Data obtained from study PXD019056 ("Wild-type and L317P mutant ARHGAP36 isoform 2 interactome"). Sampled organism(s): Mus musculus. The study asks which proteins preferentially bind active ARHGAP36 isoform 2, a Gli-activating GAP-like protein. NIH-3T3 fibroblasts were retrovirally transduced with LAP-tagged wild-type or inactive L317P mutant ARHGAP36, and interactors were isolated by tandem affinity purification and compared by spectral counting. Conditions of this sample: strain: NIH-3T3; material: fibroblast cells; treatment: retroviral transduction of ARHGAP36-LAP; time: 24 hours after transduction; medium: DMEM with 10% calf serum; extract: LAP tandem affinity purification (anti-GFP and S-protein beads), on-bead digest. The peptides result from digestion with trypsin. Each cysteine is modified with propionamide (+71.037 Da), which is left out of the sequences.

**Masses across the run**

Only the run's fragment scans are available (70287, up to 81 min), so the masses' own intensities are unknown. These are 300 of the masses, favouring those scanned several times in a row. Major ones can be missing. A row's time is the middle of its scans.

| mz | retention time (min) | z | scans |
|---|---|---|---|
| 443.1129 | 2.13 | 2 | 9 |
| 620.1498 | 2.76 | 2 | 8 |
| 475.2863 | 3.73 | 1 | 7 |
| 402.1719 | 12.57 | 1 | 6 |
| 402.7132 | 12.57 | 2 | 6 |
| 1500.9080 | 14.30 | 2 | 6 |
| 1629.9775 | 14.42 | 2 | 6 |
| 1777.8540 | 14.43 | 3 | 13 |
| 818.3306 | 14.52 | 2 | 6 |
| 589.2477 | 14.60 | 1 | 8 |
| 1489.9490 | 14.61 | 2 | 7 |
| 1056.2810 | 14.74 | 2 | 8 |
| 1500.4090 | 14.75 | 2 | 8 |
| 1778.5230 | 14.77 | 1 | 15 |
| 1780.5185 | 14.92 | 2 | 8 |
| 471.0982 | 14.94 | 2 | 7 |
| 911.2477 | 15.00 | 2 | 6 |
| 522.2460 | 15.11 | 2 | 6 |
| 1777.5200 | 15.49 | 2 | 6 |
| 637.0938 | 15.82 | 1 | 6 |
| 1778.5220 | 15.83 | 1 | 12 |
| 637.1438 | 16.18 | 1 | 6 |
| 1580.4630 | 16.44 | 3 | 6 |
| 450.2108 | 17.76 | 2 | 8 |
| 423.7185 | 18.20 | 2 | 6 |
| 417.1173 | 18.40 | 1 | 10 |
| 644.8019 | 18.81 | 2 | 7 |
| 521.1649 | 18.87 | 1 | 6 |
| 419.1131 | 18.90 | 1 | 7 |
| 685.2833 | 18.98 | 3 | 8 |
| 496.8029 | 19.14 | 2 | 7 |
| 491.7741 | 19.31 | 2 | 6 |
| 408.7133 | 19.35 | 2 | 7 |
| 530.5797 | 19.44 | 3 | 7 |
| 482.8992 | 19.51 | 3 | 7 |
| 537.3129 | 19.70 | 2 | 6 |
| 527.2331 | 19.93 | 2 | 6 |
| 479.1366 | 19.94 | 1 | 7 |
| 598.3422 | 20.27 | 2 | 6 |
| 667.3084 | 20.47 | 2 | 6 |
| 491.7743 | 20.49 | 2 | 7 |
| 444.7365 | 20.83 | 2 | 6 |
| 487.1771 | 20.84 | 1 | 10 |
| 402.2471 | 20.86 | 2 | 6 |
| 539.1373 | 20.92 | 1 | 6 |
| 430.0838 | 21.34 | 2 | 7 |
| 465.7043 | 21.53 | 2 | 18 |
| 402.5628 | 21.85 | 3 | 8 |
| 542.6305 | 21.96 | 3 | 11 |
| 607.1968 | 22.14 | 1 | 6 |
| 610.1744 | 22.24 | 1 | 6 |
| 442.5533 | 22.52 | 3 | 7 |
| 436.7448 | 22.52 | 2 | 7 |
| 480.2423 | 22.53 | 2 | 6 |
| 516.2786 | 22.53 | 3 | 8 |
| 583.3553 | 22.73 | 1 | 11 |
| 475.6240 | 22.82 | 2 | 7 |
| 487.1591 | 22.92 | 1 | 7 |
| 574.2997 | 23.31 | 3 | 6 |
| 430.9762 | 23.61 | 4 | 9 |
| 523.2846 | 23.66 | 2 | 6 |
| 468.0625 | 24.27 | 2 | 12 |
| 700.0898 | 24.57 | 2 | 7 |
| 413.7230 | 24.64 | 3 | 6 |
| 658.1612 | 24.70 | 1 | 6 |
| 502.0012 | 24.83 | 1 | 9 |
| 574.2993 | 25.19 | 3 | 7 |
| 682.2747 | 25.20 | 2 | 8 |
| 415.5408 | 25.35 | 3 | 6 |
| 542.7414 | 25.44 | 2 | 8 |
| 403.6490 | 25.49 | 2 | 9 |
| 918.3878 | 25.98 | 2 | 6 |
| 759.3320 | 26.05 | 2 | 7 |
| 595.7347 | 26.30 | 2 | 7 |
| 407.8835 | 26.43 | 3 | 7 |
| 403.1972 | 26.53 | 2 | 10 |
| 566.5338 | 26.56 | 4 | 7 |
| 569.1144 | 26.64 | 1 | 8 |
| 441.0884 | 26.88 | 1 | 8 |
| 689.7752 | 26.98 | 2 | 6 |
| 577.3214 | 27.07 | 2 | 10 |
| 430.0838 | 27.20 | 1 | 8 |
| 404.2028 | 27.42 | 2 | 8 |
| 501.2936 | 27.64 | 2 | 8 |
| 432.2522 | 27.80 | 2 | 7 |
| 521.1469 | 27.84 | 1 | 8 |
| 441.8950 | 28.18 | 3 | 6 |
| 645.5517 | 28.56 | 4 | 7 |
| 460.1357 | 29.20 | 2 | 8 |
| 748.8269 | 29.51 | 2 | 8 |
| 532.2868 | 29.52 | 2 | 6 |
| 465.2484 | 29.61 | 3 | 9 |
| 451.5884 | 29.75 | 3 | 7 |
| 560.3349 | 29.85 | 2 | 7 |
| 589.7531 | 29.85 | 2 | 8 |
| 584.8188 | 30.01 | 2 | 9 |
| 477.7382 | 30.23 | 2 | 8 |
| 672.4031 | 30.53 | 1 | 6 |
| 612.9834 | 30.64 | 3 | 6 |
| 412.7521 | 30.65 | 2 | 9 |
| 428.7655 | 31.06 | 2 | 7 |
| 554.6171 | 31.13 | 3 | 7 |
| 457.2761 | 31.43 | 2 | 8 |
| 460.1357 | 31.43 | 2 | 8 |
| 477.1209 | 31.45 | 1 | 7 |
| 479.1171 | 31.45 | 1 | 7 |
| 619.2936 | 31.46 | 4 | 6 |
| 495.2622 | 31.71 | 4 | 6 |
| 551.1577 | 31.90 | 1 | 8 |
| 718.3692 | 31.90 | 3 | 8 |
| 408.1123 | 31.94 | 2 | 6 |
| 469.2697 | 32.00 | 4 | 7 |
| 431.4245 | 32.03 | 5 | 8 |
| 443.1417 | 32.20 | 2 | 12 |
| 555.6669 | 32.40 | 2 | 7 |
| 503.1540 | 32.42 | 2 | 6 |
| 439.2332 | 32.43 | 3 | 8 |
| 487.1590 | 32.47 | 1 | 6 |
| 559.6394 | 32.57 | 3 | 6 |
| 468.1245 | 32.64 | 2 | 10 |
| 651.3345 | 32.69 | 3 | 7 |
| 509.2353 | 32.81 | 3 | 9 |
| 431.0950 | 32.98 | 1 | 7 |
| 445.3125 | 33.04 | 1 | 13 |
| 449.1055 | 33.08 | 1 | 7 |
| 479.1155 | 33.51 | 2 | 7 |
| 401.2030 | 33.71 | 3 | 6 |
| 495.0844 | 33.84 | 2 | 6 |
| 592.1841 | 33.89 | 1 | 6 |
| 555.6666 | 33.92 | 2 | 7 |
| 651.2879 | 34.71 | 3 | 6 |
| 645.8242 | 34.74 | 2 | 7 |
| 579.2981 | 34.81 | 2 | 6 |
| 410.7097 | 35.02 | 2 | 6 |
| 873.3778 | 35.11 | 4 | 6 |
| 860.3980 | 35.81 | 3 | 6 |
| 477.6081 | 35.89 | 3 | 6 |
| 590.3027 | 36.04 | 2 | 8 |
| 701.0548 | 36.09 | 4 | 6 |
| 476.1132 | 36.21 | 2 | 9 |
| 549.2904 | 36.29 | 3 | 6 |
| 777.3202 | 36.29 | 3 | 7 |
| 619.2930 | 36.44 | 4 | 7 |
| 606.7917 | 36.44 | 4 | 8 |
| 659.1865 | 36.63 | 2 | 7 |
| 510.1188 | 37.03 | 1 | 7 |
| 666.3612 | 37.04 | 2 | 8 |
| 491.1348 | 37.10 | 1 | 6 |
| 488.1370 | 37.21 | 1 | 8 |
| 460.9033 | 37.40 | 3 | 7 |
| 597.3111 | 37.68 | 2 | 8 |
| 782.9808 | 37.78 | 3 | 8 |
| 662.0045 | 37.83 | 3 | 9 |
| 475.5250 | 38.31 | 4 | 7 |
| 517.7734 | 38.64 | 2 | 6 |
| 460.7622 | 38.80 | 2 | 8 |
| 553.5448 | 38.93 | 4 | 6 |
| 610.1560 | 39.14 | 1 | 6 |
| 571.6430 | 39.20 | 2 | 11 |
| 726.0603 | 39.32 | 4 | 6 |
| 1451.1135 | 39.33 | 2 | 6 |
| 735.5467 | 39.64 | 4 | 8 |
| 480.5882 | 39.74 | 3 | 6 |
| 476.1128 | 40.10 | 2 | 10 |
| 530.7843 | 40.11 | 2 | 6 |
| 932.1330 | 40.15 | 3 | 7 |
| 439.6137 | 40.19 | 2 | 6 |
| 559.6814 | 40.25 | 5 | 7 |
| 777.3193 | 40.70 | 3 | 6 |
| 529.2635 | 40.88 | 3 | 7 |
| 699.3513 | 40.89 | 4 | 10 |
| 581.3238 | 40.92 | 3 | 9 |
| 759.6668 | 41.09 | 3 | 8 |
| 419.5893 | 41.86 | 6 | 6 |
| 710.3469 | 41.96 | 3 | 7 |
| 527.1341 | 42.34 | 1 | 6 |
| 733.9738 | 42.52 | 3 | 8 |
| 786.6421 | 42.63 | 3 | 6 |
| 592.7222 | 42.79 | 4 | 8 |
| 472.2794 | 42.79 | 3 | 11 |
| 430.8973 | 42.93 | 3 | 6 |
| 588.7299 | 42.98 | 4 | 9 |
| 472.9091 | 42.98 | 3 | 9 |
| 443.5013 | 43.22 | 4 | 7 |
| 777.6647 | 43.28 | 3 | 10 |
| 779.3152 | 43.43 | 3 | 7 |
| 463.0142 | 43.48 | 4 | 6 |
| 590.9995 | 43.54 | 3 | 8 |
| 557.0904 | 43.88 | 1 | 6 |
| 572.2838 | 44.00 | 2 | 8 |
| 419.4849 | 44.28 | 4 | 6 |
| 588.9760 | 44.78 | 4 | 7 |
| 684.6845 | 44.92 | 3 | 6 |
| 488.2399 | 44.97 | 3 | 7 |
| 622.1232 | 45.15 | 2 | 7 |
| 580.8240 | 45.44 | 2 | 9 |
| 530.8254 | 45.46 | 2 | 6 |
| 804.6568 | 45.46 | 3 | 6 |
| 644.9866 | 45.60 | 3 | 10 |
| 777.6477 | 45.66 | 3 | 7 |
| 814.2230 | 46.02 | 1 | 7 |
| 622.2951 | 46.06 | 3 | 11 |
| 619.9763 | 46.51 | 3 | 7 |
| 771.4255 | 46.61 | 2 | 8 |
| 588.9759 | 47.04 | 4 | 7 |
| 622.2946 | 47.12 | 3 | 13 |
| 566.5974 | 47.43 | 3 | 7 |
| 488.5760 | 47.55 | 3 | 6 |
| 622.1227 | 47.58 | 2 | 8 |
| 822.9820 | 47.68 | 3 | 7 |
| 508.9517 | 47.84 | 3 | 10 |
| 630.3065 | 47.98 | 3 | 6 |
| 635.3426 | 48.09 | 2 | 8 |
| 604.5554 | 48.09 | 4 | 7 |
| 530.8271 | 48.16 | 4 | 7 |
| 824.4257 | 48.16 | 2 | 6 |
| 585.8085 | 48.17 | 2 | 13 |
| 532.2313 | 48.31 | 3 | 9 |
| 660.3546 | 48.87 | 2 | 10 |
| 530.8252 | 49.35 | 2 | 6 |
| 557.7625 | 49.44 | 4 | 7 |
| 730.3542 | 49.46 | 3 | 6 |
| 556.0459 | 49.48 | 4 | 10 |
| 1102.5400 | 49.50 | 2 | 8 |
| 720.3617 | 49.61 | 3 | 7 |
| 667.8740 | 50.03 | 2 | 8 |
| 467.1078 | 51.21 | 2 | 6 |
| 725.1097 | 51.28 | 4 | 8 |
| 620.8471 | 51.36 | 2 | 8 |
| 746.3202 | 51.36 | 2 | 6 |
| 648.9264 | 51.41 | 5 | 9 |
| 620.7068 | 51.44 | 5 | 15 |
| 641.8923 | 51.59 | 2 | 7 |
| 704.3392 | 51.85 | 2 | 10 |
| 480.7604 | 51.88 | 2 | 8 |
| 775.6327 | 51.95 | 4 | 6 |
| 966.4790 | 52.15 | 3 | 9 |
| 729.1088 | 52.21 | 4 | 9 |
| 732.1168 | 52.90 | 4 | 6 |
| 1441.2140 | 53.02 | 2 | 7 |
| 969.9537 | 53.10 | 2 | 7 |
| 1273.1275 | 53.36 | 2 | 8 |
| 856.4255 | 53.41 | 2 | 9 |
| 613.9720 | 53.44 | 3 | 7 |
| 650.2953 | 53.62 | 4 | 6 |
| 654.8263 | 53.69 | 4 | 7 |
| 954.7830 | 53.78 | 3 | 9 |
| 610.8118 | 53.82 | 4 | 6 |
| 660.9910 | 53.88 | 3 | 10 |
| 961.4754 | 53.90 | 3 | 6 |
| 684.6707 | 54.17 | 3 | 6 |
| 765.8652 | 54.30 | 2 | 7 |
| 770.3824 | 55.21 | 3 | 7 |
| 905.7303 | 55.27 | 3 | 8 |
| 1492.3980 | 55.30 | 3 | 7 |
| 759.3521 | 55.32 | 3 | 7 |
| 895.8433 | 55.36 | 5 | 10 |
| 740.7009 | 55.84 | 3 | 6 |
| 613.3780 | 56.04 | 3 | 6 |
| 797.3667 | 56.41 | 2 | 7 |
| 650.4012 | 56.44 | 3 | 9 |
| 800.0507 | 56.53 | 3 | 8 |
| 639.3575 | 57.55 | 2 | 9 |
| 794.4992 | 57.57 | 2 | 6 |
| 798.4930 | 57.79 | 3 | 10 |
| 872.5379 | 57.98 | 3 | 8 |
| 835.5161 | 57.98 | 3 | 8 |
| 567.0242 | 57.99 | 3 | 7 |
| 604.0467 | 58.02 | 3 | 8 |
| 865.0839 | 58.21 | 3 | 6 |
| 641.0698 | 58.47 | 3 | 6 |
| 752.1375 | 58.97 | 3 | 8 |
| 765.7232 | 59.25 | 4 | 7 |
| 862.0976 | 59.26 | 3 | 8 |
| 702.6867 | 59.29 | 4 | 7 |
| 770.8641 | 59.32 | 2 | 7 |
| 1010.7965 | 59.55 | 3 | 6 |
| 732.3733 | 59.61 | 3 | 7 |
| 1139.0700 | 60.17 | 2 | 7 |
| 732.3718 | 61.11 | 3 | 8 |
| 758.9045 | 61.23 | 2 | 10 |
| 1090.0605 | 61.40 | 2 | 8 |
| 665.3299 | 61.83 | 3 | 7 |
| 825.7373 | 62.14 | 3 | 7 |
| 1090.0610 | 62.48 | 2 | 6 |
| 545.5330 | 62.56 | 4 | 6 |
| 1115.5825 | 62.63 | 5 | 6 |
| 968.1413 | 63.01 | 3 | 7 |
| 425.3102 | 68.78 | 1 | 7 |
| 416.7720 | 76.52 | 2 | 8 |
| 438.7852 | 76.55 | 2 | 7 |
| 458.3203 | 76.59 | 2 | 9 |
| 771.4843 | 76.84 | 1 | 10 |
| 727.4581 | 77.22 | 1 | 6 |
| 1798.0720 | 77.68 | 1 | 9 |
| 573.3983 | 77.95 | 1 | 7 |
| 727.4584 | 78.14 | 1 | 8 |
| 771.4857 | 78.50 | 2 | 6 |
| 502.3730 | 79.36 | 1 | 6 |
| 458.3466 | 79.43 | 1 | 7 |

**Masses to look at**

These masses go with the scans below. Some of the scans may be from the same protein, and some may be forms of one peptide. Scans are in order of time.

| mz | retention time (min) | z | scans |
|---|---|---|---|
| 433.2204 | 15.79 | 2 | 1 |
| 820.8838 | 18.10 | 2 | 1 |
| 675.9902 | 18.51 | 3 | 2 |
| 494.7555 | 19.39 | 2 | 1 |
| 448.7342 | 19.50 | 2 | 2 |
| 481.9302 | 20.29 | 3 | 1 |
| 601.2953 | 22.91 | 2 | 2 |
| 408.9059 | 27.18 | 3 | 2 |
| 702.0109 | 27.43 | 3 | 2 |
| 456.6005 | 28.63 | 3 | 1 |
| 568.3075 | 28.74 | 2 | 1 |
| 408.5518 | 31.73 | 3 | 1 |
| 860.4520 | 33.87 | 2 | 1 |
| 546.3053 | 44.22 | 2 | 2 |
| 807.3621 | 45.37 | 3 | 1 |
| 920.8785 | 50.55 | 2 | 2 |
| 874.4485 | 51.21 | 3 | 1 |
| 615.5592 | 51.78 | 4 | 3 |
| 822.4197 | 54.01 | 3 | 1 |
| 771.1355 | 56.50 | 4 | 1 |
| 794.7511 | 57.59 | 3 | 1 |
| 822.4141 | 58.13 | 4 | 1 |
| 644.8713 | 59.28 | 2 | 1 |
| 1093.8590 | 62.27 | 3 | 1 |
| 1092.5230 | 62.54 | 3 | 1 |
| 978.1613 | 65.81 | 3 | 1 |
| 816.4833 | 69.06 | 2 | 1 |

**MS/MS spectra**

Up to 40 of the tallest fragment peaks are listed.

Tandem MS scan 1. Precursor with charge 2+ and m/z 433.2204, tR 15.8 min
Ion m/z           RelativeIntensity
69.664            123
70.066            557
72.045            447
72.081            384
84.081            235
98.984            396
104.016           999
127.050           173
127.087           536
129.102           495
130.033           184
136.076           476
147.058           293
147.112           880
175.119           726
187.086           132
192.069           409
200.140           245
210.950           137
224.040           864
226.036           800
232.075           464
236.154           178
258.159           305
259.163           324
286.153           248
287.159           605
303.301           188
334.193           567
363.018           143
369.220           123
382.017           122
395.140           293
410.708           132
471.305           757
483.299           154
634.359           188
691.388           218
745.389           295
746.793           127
Ranked matches:
1) CGYPAKR (high)
Explained peaks:
mz,ion
471.31,y4
175.12,y1
70.07,immonium P
136.08,immonium Y
232.08,b2
147.06,a1
395.14,b3
84.08,immonium K-NH3
691.39,y6
634.36,y5
236.15,y4^2

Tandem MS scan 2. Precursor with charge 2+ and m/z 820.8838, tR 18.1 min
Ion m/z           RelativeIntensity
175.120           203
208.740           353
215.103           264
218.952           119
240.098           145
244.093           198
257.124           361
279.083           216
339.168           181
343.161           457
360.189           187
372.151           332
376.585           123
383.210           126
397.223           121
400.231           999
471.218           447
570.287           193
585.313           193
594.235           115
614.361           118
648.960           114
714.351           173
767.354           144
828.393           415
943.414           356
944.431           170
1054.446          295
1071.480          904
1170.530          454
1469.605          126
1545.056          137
Ranked matches:
1) VDQQVQDNENAPQR (very high)
Explained peaks:
mz,ion
400.23,y3
1071.48,y9
343.16,b3
1170.53,y10
471.22,b4
828.39,y7
257.12,int QQ
943.41,y8
372.15,int DQQ
1054.45,y9-NH3
215.10,b2
175.12,y1
244.09,int DQ
585.31,y5
570.29,b5
714.35,y6
383.21,y3-NH3

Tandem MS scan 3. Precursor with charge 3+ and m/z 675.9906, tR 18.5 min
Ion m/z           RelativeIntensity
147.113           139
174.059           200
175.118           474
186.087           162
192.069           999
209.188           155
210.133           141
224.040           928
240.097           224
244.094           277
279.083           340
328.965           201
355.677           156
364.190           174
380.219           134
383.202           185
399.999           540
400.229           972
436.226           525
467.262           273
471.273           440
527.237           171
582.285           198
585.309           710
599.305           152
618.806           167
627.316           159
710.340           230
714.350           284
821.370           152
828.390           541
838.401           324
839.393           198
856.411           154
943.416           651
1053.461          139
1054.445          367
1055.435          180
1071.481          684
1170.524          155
Against scan 2, this peptide measures about 385.20 Da heavier. Shared peaks include scan 2's y1, y3, y5, y6, y7, y8 and y9. Moved by the same mass: that scan's b4 to 856.41 (b7 here).
Ranked matches:
1) EQKVDQQVQDNENAPQR (very high)
Explained peaks:
mz,ion
400.23,y3
585.31,y5
1071.48,y9
943.42,y8
828.39,y7
175.12,y1
471.27,y4
1054.45,y9-NH3
838.40,b7-H2O
714.35,y6
244.09,int DQ
467.26,b4-H2O
710.34,b6-H2O
240.10,b2-H2O
582.29,b5-H2O
839.39,b7-NH3
383.20,y3-NH3
527.24,y9-H2O^2
186.09,int NA
355.68,b6-H2O^2
856.41,b7
1053.46,y9-H2O

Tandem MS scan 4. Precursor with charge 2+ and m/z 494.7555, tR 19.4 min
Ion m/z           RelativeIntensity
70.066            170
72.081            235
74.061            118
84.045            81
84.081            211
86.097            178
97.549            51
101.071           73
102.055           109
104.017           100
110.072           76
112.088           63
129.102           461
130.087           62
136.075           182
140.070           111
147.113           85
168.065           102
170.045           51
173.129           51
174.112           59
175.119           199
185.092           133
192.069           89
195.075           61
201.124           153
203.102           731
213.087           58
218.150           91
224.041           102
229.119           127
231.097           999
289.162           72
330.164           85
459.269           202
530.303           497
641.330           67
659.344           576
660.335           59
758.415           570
Ranked matches:
1) TEVEAAVNR (very high)
Explained peaks:
mz,ion
231.10,b2
203.10,a2
659.34,y6
758.42,y7
530.30,y5
72.08,immonium V
459.27,y4
175.12,y1
201.12,int EV-CO
229.12,int EV
74.06,a1
102.06,immonium E
330.16,b3
84.05,immonium E-H2O
289.16,y2
641.33,y6-H2O
112.09,immonium R-NH3
213.09,b2-H2O

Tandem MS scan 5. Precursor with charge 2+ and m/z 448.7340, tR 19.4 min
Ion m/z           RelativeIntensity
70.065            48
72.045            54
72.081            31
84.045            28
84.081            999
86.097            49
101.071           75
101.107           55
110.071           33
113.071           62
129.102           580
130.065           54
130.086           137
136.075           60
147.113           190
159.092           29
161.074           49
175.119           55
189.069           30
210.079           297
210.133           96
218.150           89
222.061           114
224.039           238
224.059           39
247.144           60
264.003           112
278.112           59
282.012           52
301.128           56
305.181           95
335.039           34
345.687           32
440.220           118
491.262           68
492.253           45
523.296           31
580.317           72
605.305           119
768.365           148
Ranked matches:
1) KYNWSAK (very high)
Explained peaks:
mz,ion
84.08,immonium K-NH3
129.10,y1-H2O
147.11,y1
768.37,y6
130.09,y1-NH3
605.31,y5
440.22,parent-NH3^2
305.18,y3
218.15,y2
491.26,y4
136.08,immonium Y
101.11,a1
159.09,immonium W

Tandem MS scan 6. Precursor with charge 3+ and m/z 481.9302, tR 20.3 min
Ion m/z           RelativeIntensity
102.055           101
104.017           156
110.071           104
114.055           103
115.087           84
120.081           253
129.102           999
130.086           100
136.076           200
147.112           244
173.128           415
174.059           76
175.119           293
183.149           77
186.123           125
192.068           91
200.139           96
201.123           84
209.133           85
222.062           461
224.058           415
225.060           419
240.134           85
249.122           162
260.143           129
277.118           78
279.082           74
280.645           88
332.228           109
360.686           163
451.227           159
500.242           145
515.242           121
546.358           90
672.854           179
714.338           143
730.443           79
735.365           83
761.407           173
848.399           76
Ranked matches:
1) VDVREDPSTLGKK (very high)
Explained peaks:
mz,ion
129.10,y1-H2O
147.11,y1
672.85,y12^2
500.24,b9^2
714.34,b6
332.23,y3
102.06,immonium E
130.09,y1-NH3
546.36,y5
730.44,y7

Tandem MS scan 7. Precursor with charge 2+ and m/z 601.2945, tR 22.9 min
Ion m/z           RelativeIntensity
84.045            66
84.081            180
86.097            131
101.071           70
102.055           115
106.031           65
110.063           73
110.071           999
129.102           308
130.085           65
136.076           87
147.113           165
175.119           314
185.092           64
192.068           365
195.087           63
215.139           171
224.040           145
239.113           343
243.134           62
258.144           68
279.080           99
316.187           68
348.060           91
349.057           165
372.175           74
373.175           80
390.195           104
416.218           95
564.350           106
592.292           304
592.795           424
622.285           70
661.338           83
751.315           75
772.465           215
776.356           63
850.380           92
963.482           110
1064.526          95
Ranked matches:
1) HTLVETMNEK (very high)
Explained peaks:
mz,ion
110.07,immonium H
592.80,parent-H2O^2 M+1
239.11,b2
129.10,y1-H2O
592.29,parent-H2O^2
84.08,immonium K-NH3
215.14,int TL
147.11,y1
86.10,immonium L/I
102.06,immonium E
963.48,y8
390.20,y3
1064.53,y9
373.18,y3-NH3
622.29,y5
258.14,y2-H2O
84.05,immonium E-H2O
130.09,y1-NH3

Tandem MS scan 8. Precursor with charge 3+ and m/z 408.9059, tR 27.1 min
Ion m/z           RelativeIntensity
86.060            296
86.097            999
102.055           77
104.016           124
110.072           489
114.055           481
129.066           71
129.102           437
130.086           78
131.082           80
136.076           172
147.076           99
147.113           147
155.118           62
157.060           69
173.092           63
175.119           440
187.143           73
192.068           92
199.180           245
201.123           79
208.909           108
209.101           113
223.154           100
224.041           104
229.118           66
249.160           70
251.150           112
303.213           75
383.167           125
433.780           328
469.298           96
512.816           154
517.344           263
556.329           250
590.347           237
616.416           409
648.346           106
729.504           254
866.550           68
Ranked matches:
1) [Acetyl]-ASSAHLVTIKR (very high)
Explained peaks:
mz,ion
86.10,immonium L/I
110.07,immonium H
114.06,b1
175.12,y1
616.42,y5
433.78,y7^2
86.06,a1
517.34,y4
729.50,y6
556.33,y10^2
512.82,y9^2
383.17,int SSAH
209.10,int AH
251.15,int HL
223.15,int HL-CO
469.30,y8^2
201.12,int VT
303.21,y2
866.55,y7
173.09,a2

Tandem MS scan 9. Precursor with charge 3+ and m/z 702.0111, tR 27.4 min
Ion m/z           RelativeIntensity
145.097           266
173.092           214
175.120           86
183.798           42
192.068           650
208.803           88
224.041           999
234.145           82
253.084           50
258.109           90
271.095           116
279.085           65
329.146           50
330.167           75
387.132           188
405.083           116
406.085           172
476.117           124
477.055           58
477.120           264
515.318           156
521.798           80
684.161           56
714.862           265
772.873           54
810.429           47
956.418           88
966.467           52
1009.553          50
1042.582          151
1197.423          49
Ranked matches:
1) TASSTLDPCDPSSQKPAISK (high)
Explained peaks:
mz,ion
145.10,a2
714.86,y13^2
173.09,b2
387.13,int DPC
515.32,y5
1042.58,y10
234.15,y2
521.80,y10^2
330.17,int TLD
966.47,y18^2
329.15,b4-H2O

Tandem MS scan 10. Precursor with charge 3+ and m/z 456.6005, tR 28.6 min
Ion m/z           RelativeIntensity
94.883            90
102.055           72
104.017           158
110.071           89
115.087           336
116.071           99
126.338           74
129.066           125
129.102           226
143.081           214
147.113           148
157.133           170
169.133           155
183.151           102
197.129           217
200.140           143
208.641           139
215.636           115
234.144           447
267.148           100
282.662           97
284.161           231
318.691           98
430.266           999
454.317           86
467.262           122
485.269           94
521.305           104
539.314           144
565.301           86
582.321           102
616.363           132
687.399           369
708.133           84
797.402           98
Ranked matches:
1) QKIDPVASVPVSK (very high)
Explained peaks:
mz,ion
430.27,y4
234.14,y2
687.40,y7
284.16,int SVP
129.10,y1-H2O
197.13,int PV
169.13,int PV-CO
147.11,y1
616.36,y6
467.26,b4-H2O
215.64,y4^2
582.32,b5
282.66,b5-H2O^2
485.27,b4
565.30,b5-NH3

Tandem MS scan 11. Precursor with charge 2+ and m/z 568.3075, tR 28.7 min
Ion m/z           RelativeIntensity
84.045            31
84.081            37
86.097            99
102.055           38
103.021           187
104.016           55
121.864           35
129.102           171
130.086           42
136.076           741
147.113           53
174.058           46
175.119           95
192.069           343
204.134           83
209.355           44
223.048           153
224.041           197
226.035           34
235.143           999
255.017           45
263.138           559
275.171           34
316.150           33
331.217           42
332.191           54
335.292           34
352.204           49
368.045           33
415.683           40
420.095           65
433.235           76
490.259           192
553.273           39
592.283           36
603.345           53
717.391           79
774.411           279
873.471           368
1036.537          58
Ranked matches:
1) VYVGNLGTGAGK (very high)
Explained peaks:
mz,ion
235.14,a2
136.08,immonium Y
263.14,b2
873.47,y10
774.41,y9
490.26,y6
129.10,y1-H2O
86.10,immonium L/I
204.13,y2
717.39,y8
433.24,y5
1036.54,y11
332.19,y4
603.35,y7
147.11,y1
130.09,y1-NH3
84.08,immonium K-NH3
275.17,y3

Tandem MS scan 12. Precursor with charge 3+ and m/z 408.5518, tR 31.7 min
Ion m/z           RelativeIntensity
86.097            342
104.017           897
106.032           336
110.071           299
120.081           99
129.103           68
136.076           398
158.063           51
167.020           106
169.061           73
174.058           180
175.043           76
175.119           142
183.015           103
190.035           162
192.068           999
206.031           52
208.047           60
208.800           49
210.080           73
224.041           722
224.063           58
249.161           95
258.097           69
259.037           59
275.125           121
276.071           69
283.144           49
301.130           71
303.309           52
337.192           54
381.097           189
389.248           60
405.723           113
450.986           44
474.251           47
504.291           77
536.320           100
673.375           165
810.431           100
Ranked matches:
1) LYHHHFITR (high)
Explained peaks:
mz,ion
136.08,immonium Y
86.10,immonium L/I
110.07,immonium H
673.38,y5
175.12,y1
405.72,y6^2
536.32,y4
810.43,y6
120.08,immonium F
249.16,a2
389.25,y3
337.19,y5^2
474.25,y7^2

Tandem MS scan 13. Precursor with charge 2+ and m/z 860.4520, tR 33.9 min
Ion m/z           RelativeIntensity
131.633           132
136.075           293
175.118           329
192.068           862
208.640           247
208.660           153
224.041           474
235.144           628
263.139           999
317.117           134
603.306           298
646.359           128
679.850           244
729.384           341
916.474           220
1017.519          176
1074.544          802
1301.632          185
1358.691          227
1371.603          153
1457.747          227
Compared with scan 11, the neutral mass is about 584.29 Da heavier. The peaks in common include scan 11's b2. Shifted by that mass: that scan's y4 to 916.47 (y9 here), y5 to 1017.52 (y10 here), y6 to 1074.54 (y11 here), y9 to 1358.69 (y14 here), y10 to 1457.75 (y15 here).
Ranked matches:
1) VYVGNLGTGAGKGELER (high)
Explained peaks:
mz,ion
263.14,b2
1074.54,y11
235.14,a2
729.38,y15^2
175.12,y1
603.31,y5
136.08,immonium Y
679.85,y14^2
1358.69,y14
1457.75,y15
916.47,y9
1017.52,y10
646.36,b6

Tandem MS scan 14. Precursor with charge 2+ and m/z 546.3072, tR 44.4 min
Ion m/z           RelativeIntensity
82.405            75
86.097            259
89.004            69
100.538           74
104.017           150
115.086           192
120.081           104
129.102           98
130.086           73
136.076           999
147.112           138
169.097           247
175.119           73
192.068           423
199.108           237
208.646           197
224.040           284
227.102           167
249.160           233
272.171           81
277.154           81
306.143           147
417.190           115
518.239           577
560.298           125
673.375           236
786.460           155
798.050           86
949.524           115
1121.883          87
Ranked matches:
1) AAYLLQDVAK (very high)
Explained peaks:
mz,ion
136.08,immonium Y
86.10,immonium L/I
673.38,y6
115.09,a2
786.46,y7
306.14,b3
147.11,y1
560.30,y5
949.52,y8
129.10,y1-H2O
277.15,int YL
130.09,y1-NH3

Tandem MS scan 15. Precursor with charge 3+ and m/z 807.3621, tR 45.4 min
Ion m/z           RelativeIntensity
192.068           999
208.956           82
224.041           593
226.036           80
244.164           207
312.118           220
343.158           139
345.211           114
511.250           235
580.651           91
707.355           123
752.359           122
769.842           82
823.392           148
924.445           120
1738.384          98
Ranked matches:
1) SPGTPAPVQEENDCTAFMETPK (high)
Explained peaks:
mz,ion
511.25,b6
244.16,y2
823.39,y7
343.16,b4
752.36,y6
924.45,y8
345.21,y3

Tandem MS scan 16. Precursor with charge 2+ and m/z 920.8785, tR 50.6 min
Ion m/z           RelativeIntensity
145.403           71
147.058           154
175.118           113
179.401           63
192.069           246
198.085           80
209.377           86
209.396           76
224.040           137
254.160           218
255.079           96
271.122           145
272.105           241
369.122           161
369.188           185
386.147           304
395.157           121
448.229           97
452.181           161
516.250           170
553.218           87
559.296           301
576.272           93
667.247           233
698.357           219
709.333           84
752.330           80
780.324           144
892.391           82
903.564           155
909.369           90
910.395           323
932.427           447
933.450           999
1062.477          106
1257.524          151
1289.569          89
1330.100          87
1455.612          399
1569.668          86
Ranked matches:
1) CPNPTCENMNFSWR (high)
Explained peaks:
mz,ion
1455.61,y11
386.15,b3
272.11,b2
369.12,b3-NH3
147.06,a1
1257.52,y9
175.12,y1
448.23,y3
1569.67,y12
709.33,y5

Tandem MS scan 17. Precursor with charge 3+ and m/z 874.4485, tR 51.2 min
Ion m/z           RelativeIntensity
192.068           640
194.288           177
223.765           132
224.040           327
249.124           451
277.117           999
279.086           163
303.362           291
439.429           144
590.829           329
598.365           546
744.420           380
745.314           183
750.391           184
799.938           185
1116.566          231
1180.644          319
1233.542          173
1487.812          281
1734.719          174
Ranked matches:
1) FELPMGTTEQPPLPQQTQPPTKR (low)
Explained peaks:
mz,ion
277.12,b2
598.37,y5
249.12,a2
744.42,y13^2
590.83,y10^2
1180.64,y10
1487.81,y13
1116.57,y20^2
799.94,y14-NH3^2

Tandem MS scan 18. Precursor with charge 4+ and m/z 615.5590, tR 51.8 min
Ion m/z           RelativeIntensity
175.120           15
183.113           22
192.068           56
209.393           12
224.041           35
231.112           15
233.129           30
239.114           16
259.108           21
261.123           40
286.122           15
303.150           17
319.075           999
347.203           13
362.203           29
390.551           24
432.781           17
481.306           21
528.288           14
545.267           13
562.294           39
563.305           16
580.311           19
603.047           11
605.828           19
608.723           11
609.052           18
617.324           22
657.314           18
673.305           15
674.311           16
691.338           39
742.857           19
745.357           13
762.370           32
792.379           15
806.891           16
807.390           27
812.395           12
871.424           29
Ranked matches:
1) HTLVETMNEKTEAVLAENTTAR selected as M+1 (high)
Explained peaks:
mz,ion
691.34,y6
562.29,y5
762.37,y7
580.31,b5
742.86,b13^2
239.11,b2
674.31,y6-NH3
175.12,y1
792.38,b14^2
545.27,y5-NH3
347.20,y3
745.36,y7-NH3
812.40,b7

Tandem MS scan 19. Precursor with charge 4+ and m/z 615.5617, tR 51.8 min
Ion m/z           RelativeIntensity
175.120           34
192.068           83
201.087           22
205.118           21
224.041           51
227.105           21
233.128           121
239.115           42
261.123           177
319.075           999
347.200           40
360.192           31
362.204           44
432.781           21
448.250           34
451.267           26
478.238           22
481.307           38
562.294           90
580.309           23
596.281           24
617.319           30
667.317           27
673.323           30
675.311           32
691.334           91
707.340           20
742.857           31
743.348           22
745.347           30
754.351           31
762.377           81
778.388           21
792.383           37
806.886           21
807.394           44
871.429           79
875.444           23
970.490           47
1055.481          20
Ranked matches:
1) HTLVETMNEKTEAVLAENTTAR selected as M+1 (very high)
Explained peaks:
mz,ion
691.33,y6
562.29,y5
762.38,y7
239.12,b2
347.20,y3
792.38,b14^2
175.12,y1
448.25,y4
742.86,b13^2
673.32,y6-H2O
745.35,y7-NH3
451.27,b4
875.44,y8
580.31,b5
1055.48,b9
707.34,b12^2

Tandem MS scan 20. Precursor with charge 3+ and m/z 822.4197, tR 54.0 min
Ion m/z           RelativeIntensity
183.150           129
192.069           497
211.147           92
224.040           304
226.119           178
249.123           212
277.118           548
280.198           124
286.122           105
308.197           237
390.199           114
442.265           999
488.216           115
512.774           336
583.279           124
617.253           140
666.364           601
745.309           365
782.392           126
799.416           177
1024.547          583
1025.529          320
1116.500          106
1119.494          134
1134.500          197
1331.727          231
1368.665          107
Ranked matches:
1) FELPMGTTEQPPLPQQTQPPTK (high)
Explained peaks:
mz,ion
442.27,y4
666.36,y12^2
1024.55,y9
277.12,b2
512.77,y9^2
308.20,int PPL
1331.73,y12
249.12,a2
1134.50,b10
226.12,int QP
799.42,y7
617.25,int PMGTTE
782.39,y7-NH3
583.28,int PQQTQ
488.22,int PMGTT
390.20,b3
1116.50,b10-H2O
286.12,int PMG

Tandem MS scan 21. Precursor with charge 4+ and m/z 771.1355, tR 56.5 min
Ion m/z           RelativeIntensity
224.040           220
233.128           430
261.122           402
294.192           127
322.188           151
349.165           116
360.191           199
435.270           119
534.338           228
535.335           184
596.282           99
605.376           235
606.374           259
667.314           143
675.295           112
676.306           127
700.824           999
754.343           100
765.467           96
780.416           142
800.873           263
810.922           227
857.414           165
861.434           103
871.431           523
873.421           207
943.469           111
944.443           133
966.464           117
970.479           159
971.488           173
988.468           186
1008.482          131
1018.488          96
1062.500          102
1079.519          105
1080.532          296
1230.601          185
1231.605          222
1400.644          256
Ranked matches:
1) MKEEQVQGPVELLSIPEDAPEKDWASR (low)
Explained peaks:
mz,ion
700.82,y12^2
800.87,y14^2
1400.64,y12
873.42,b7
988.47,y8
971.49,y8-H2O M+1
857.41,y15^2
970.48,y8-H2O

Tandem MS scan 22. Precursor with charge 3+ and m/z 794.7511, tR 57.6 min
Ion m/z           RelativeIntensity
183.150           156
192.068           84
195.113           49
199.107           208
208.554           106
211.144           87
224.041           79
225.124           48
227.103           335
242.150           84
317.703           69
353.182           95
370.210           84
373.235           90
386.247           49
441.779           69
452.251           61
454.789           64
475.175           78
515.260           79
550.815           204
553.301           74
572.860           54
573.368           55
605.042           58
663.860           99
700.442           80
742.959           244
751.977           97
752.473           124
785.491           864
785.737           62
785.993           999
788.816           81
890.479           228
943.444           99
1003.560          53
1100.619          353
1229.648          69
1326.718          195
Ranked matches:
1) QLQVTNSGDIPEPITTEILGEK (high)
Explained peaks:
mz,ion
1100.62,y10
890.48,y8
550.82,y10^2
1326.72,y12
943.44,b9
663.86,y12^2
353.18,b3-NH3
242.15,b2
370.21,b3
553.30,b5-NH3
1229.65,y11
452.25,b4-NH3
1003.56,y9
225.12,b2-NH3

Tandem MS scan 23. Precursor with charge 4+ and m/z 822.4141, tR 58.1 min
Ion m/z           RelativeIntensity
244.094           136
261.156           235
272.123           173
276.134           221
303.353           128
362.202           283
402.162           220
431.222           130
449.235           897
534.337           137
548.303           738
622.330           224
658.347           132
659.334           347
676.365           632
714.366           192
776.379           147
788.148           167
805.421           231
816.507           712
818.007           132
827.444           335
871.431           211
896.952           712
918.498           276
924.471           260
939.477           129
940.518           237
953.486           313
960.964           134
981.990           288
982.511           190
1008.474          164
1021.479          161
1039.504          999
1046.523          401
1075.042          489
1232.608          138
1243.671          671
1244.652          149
Ranked matches:
1) IDVKEELLESEEHLQLGEGVDTFQVSTNK (very high)
Explained peaks:
mz,ion
1039.50,y9
449.24,y4
548.30,y5
896.95,b15^2
676.37,y6
1075.04,b19^2
1046.52,b18^2
659.33,y6-NH3
827.44,b7
953.49,b16^2
362.20,y3
924.47,y8
261.16,y2
805.42,y7-H2O
276.13,int FQ
714.37,b6
272.12,int GVD
776.38,b13^2
1232.61,b22^2
244.09,int GEG
658.35,y6-H2O
431.22,y4-H2O

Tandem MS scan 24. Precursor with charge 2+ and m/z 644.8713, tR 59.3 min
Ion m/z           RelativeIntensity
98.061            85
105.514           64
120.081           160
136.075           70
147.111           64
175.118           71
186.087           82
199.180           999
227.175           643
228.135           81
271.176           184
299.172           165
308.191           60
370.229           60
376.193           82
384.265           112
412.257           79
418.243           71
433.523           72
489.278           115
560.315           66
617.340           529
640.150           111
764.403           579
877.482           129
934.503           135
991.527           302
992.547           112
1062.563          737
Ranked matches:
1) LLAGGLFGALSNR (very high)
Explained peaks:
mz,ion
199.18,a2
1062.56,y11
227.18,b2
764.40,y7
617.34,y6
991.53,y10
299.17,int LAGG
120.08,immonium F
934.50,y9
877.48,y8
489.28,y4
376.19,y3
186.09,int AGG
228.14,int GGL
412.26,b5
175.12,y1
560.32,y5

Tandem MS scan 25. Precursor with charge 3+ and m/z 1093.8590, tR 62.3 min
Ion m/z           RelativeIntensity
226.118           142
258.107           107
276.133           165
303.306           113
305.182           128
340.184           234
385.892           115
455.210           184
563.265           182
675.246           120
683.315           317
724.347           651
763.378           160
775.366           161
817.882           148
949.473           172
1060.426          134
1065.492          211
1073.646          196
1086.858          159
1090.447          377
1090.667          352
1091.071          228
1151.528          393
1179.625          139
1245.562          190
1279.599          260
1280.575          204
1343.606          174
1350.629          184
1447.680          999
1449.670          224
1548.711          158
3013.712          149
Ranked matches:
1) AQPLEDLDGFQELFQTPAGASDSVTVEESAK (high)
Explained peaks:
mz,ion
1447.68,y15
724.35,y15^2
1151.53,y11
1279.60,y13
340.18,int PLE
455.21,int PLED
1350.63,y14
563.27,y5
1343.61,b12
949.47,y9
276.13,int FQ
763.38,y7
1548.71,y16
226.12,int QP
305.18,y3
258.11,int QE

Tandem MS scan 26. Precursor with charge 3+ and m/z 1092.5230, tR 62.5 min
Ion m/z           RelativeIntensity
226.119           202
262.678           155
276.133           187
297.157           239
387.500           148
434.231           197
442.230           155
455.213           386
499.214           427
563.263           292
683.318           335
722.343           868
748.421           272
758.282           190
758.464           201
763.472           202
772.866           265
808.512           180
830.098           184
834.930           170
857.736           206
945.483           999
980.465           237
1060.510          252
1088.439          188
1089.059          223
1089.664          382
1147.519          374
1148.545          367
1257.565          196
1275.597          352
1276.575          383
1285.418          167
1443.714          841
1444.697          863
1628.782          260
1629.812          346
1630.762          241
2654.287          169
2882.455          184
Ranked matches:
1) AQPLEDLDGFQELFQTPAGASDPVSVEESAK (high)
Explained peaks:
mz,ion
945.48,y9
722.34,y15^2
1443.71,y15
499.21,int PAGASD
455.21,int PLED
1147.52,y11
1275.60,y13
683.32,int PLEDLD
563.26,y5
772.87,y16^2
1060.51,y10
297.16,b3
226.12,int PAG
434.23,y4
1257.57,y13-H2O

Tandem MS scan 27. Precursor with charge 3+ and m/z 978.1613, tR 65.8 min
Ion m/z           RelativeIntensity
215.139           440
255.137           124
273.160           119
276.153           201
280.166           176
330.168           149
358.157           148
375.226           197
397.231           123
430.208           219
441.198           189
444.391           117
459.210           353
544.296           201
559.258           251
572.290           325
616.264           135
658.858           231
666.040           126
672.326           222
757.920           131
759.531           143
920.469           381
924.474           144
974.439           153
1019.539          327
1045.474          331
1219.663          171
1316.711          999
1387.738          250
Ranked matches:
1) TLEDLPGFQELCQAPSLVMDSVIVEK (high)
Explained peaks:
mz,ion
1316.71,y12
215.14,b2
920.47,y8
459.21,b4
1019.54,y9
572.29,b5
1387.74,y13
658.86,y12^2
430.21,int PGFQ
276.15,y2
544.30,a5
375.23,y3
441.20,b4-H2O
1219.66,y11
358.16,int LED

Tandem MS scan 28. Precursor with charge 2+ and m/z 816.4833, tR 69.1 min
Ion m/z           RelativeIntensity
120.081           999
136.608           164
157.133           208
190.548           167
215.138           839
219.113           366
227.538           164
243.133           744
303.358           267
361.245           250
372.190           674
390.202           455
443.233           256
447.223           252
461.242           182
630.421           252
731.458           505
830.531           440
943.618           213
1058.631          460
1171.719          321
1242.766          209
Ranked matches:
1) ELFALDLVTGVLTIK (very high)
Explained peaks:
mz,ion
120.08,immonium F
215.14,a2
243.13,b2
372.19,b3-H2O
731.46,y7
1058.63,y10
390.20,b3
830.53,y8
219.11,int FA
1171.72,y11
443.23,b4-H2O
447.22,int FALD
630.42,y6
361.25,y3
943.62,y9
1242.77,y12
461.24,b4

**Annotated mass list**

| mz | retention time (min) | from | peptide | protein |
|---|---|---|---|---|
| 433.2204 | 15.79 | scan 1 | CGYPAKR | Rpl37 |
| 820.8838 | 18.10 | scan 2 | VDQQVQDNENAPQR | Mki67 |
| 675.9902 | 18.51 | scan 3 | EQKVDQQVQDNENAPQR | Mki67 |
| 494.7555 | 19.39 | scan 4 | TEVEAAVNR | Ftl1 |
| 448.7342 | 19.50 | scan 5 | KYNWSAK | Rpl37 |
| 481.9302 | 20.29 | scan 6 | VDVREDPSTLGKK | Mki67 |
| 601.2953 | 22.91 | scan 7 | HTLVETMNEK | Mki67 |
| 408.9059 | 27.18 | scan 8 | [Acetyl]-ASSAHLVTIKR | Mki67 |
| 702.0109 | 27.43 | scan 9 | TASSTLDPCDPSSQKPAISK | Rrp1b |
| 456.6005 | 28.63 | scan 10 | QKIDPVASVPVSK | Mki67 |
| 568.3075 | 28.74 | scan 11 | VYVGNLGTGAGK | Srsf7 |
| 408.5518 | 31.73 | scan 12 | LYHHHFITR | Ilf3 |
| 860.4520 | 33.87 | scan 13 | VYVGNLGTGAGKGELER | Srsf7 |
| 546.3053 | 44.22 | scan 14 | AAYLLQDVAK | Bnc1 |
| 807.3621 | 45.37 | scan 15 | SPGTPAPVQEENDCTAFMETPK | Mki67 |
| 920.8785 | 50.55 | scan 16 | CPNPTCENMNFSWR | Fus |
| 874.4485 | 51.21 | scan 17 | FELPMGTTEQPPLPQQTQPPTKR (uncertain) | Cpsf4, if the peptide is right |
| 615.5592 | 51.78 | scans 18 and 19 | HTLVETMNEKTEAVLAENTTAR selected as M+1 | Mki67 |
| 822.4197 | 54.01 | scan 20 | FELPMGTTEQPPLPQQTQPPTK | Cpsf4 |
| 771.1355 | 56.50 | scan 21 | MKEEQVQGPVELLSIPEDAPEKDWASR (uncertain) | Esf1, if the peptide is right |
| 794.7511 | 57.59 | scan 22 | QLQVTNSGDIPEPITTEILGEK | Mki67 |
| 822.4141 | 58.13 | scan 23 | IDVKEELLESEEHLQLGEGVDTFQVSTNK | Mki67 |
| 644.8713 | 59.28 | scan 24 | LLAGGLFGALSNR | Bnc1 |
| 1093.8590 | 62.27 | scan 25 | AQPLEDLDGFQELFQTPAGASDSVTVEESAK | Mki67 |
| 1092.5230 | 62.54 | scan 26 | AQPLEDLDGFQELFQTPAGASDPVSVEESAK | Mki67 |
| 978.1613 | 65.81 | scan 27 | TLEDLPGFQELCQAPSLVMDSVIVEK | Mki67 |
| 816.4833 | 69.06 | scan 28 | ELFALDLVTGVLTIK | Pcdhgc3 |

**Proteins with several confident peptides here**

- Scans 1 and 5: 2 peptides of Large ribosomal subunit protein eL37 (Rpl37, Q9D823). These scans cover residues 37-43 and 46-52 of its 97 residues.
- Scans 2, 3, 6, 7, 8, 10, 15, 18, 19, 22, 23, 25, 26 and 27: 13 peptides of Proliferation marker protein Ki-67 (Mki67, E9PVX6). These scans cover residues 2-12, 727-748, 822-843, 851-867, 1492-1520, 1909-1939, 2103-2124, 2147-2177, 2205-2217, 2512-2537 and 2712-2724 of its 3177 residues.
- Scans 11 and 13: 2 peptides of Serine/arginine-rich splicing factor 7 (Srsf7, Q8BL97). These scans cover residues 42-58 of its 267 residues.
- Scans 14 and 24: 2 peptides of Zinc finger protein basonuclin-1 (Bnc1, O35914). These scans cover residues 645-657 and 760-769 of its 961 residues.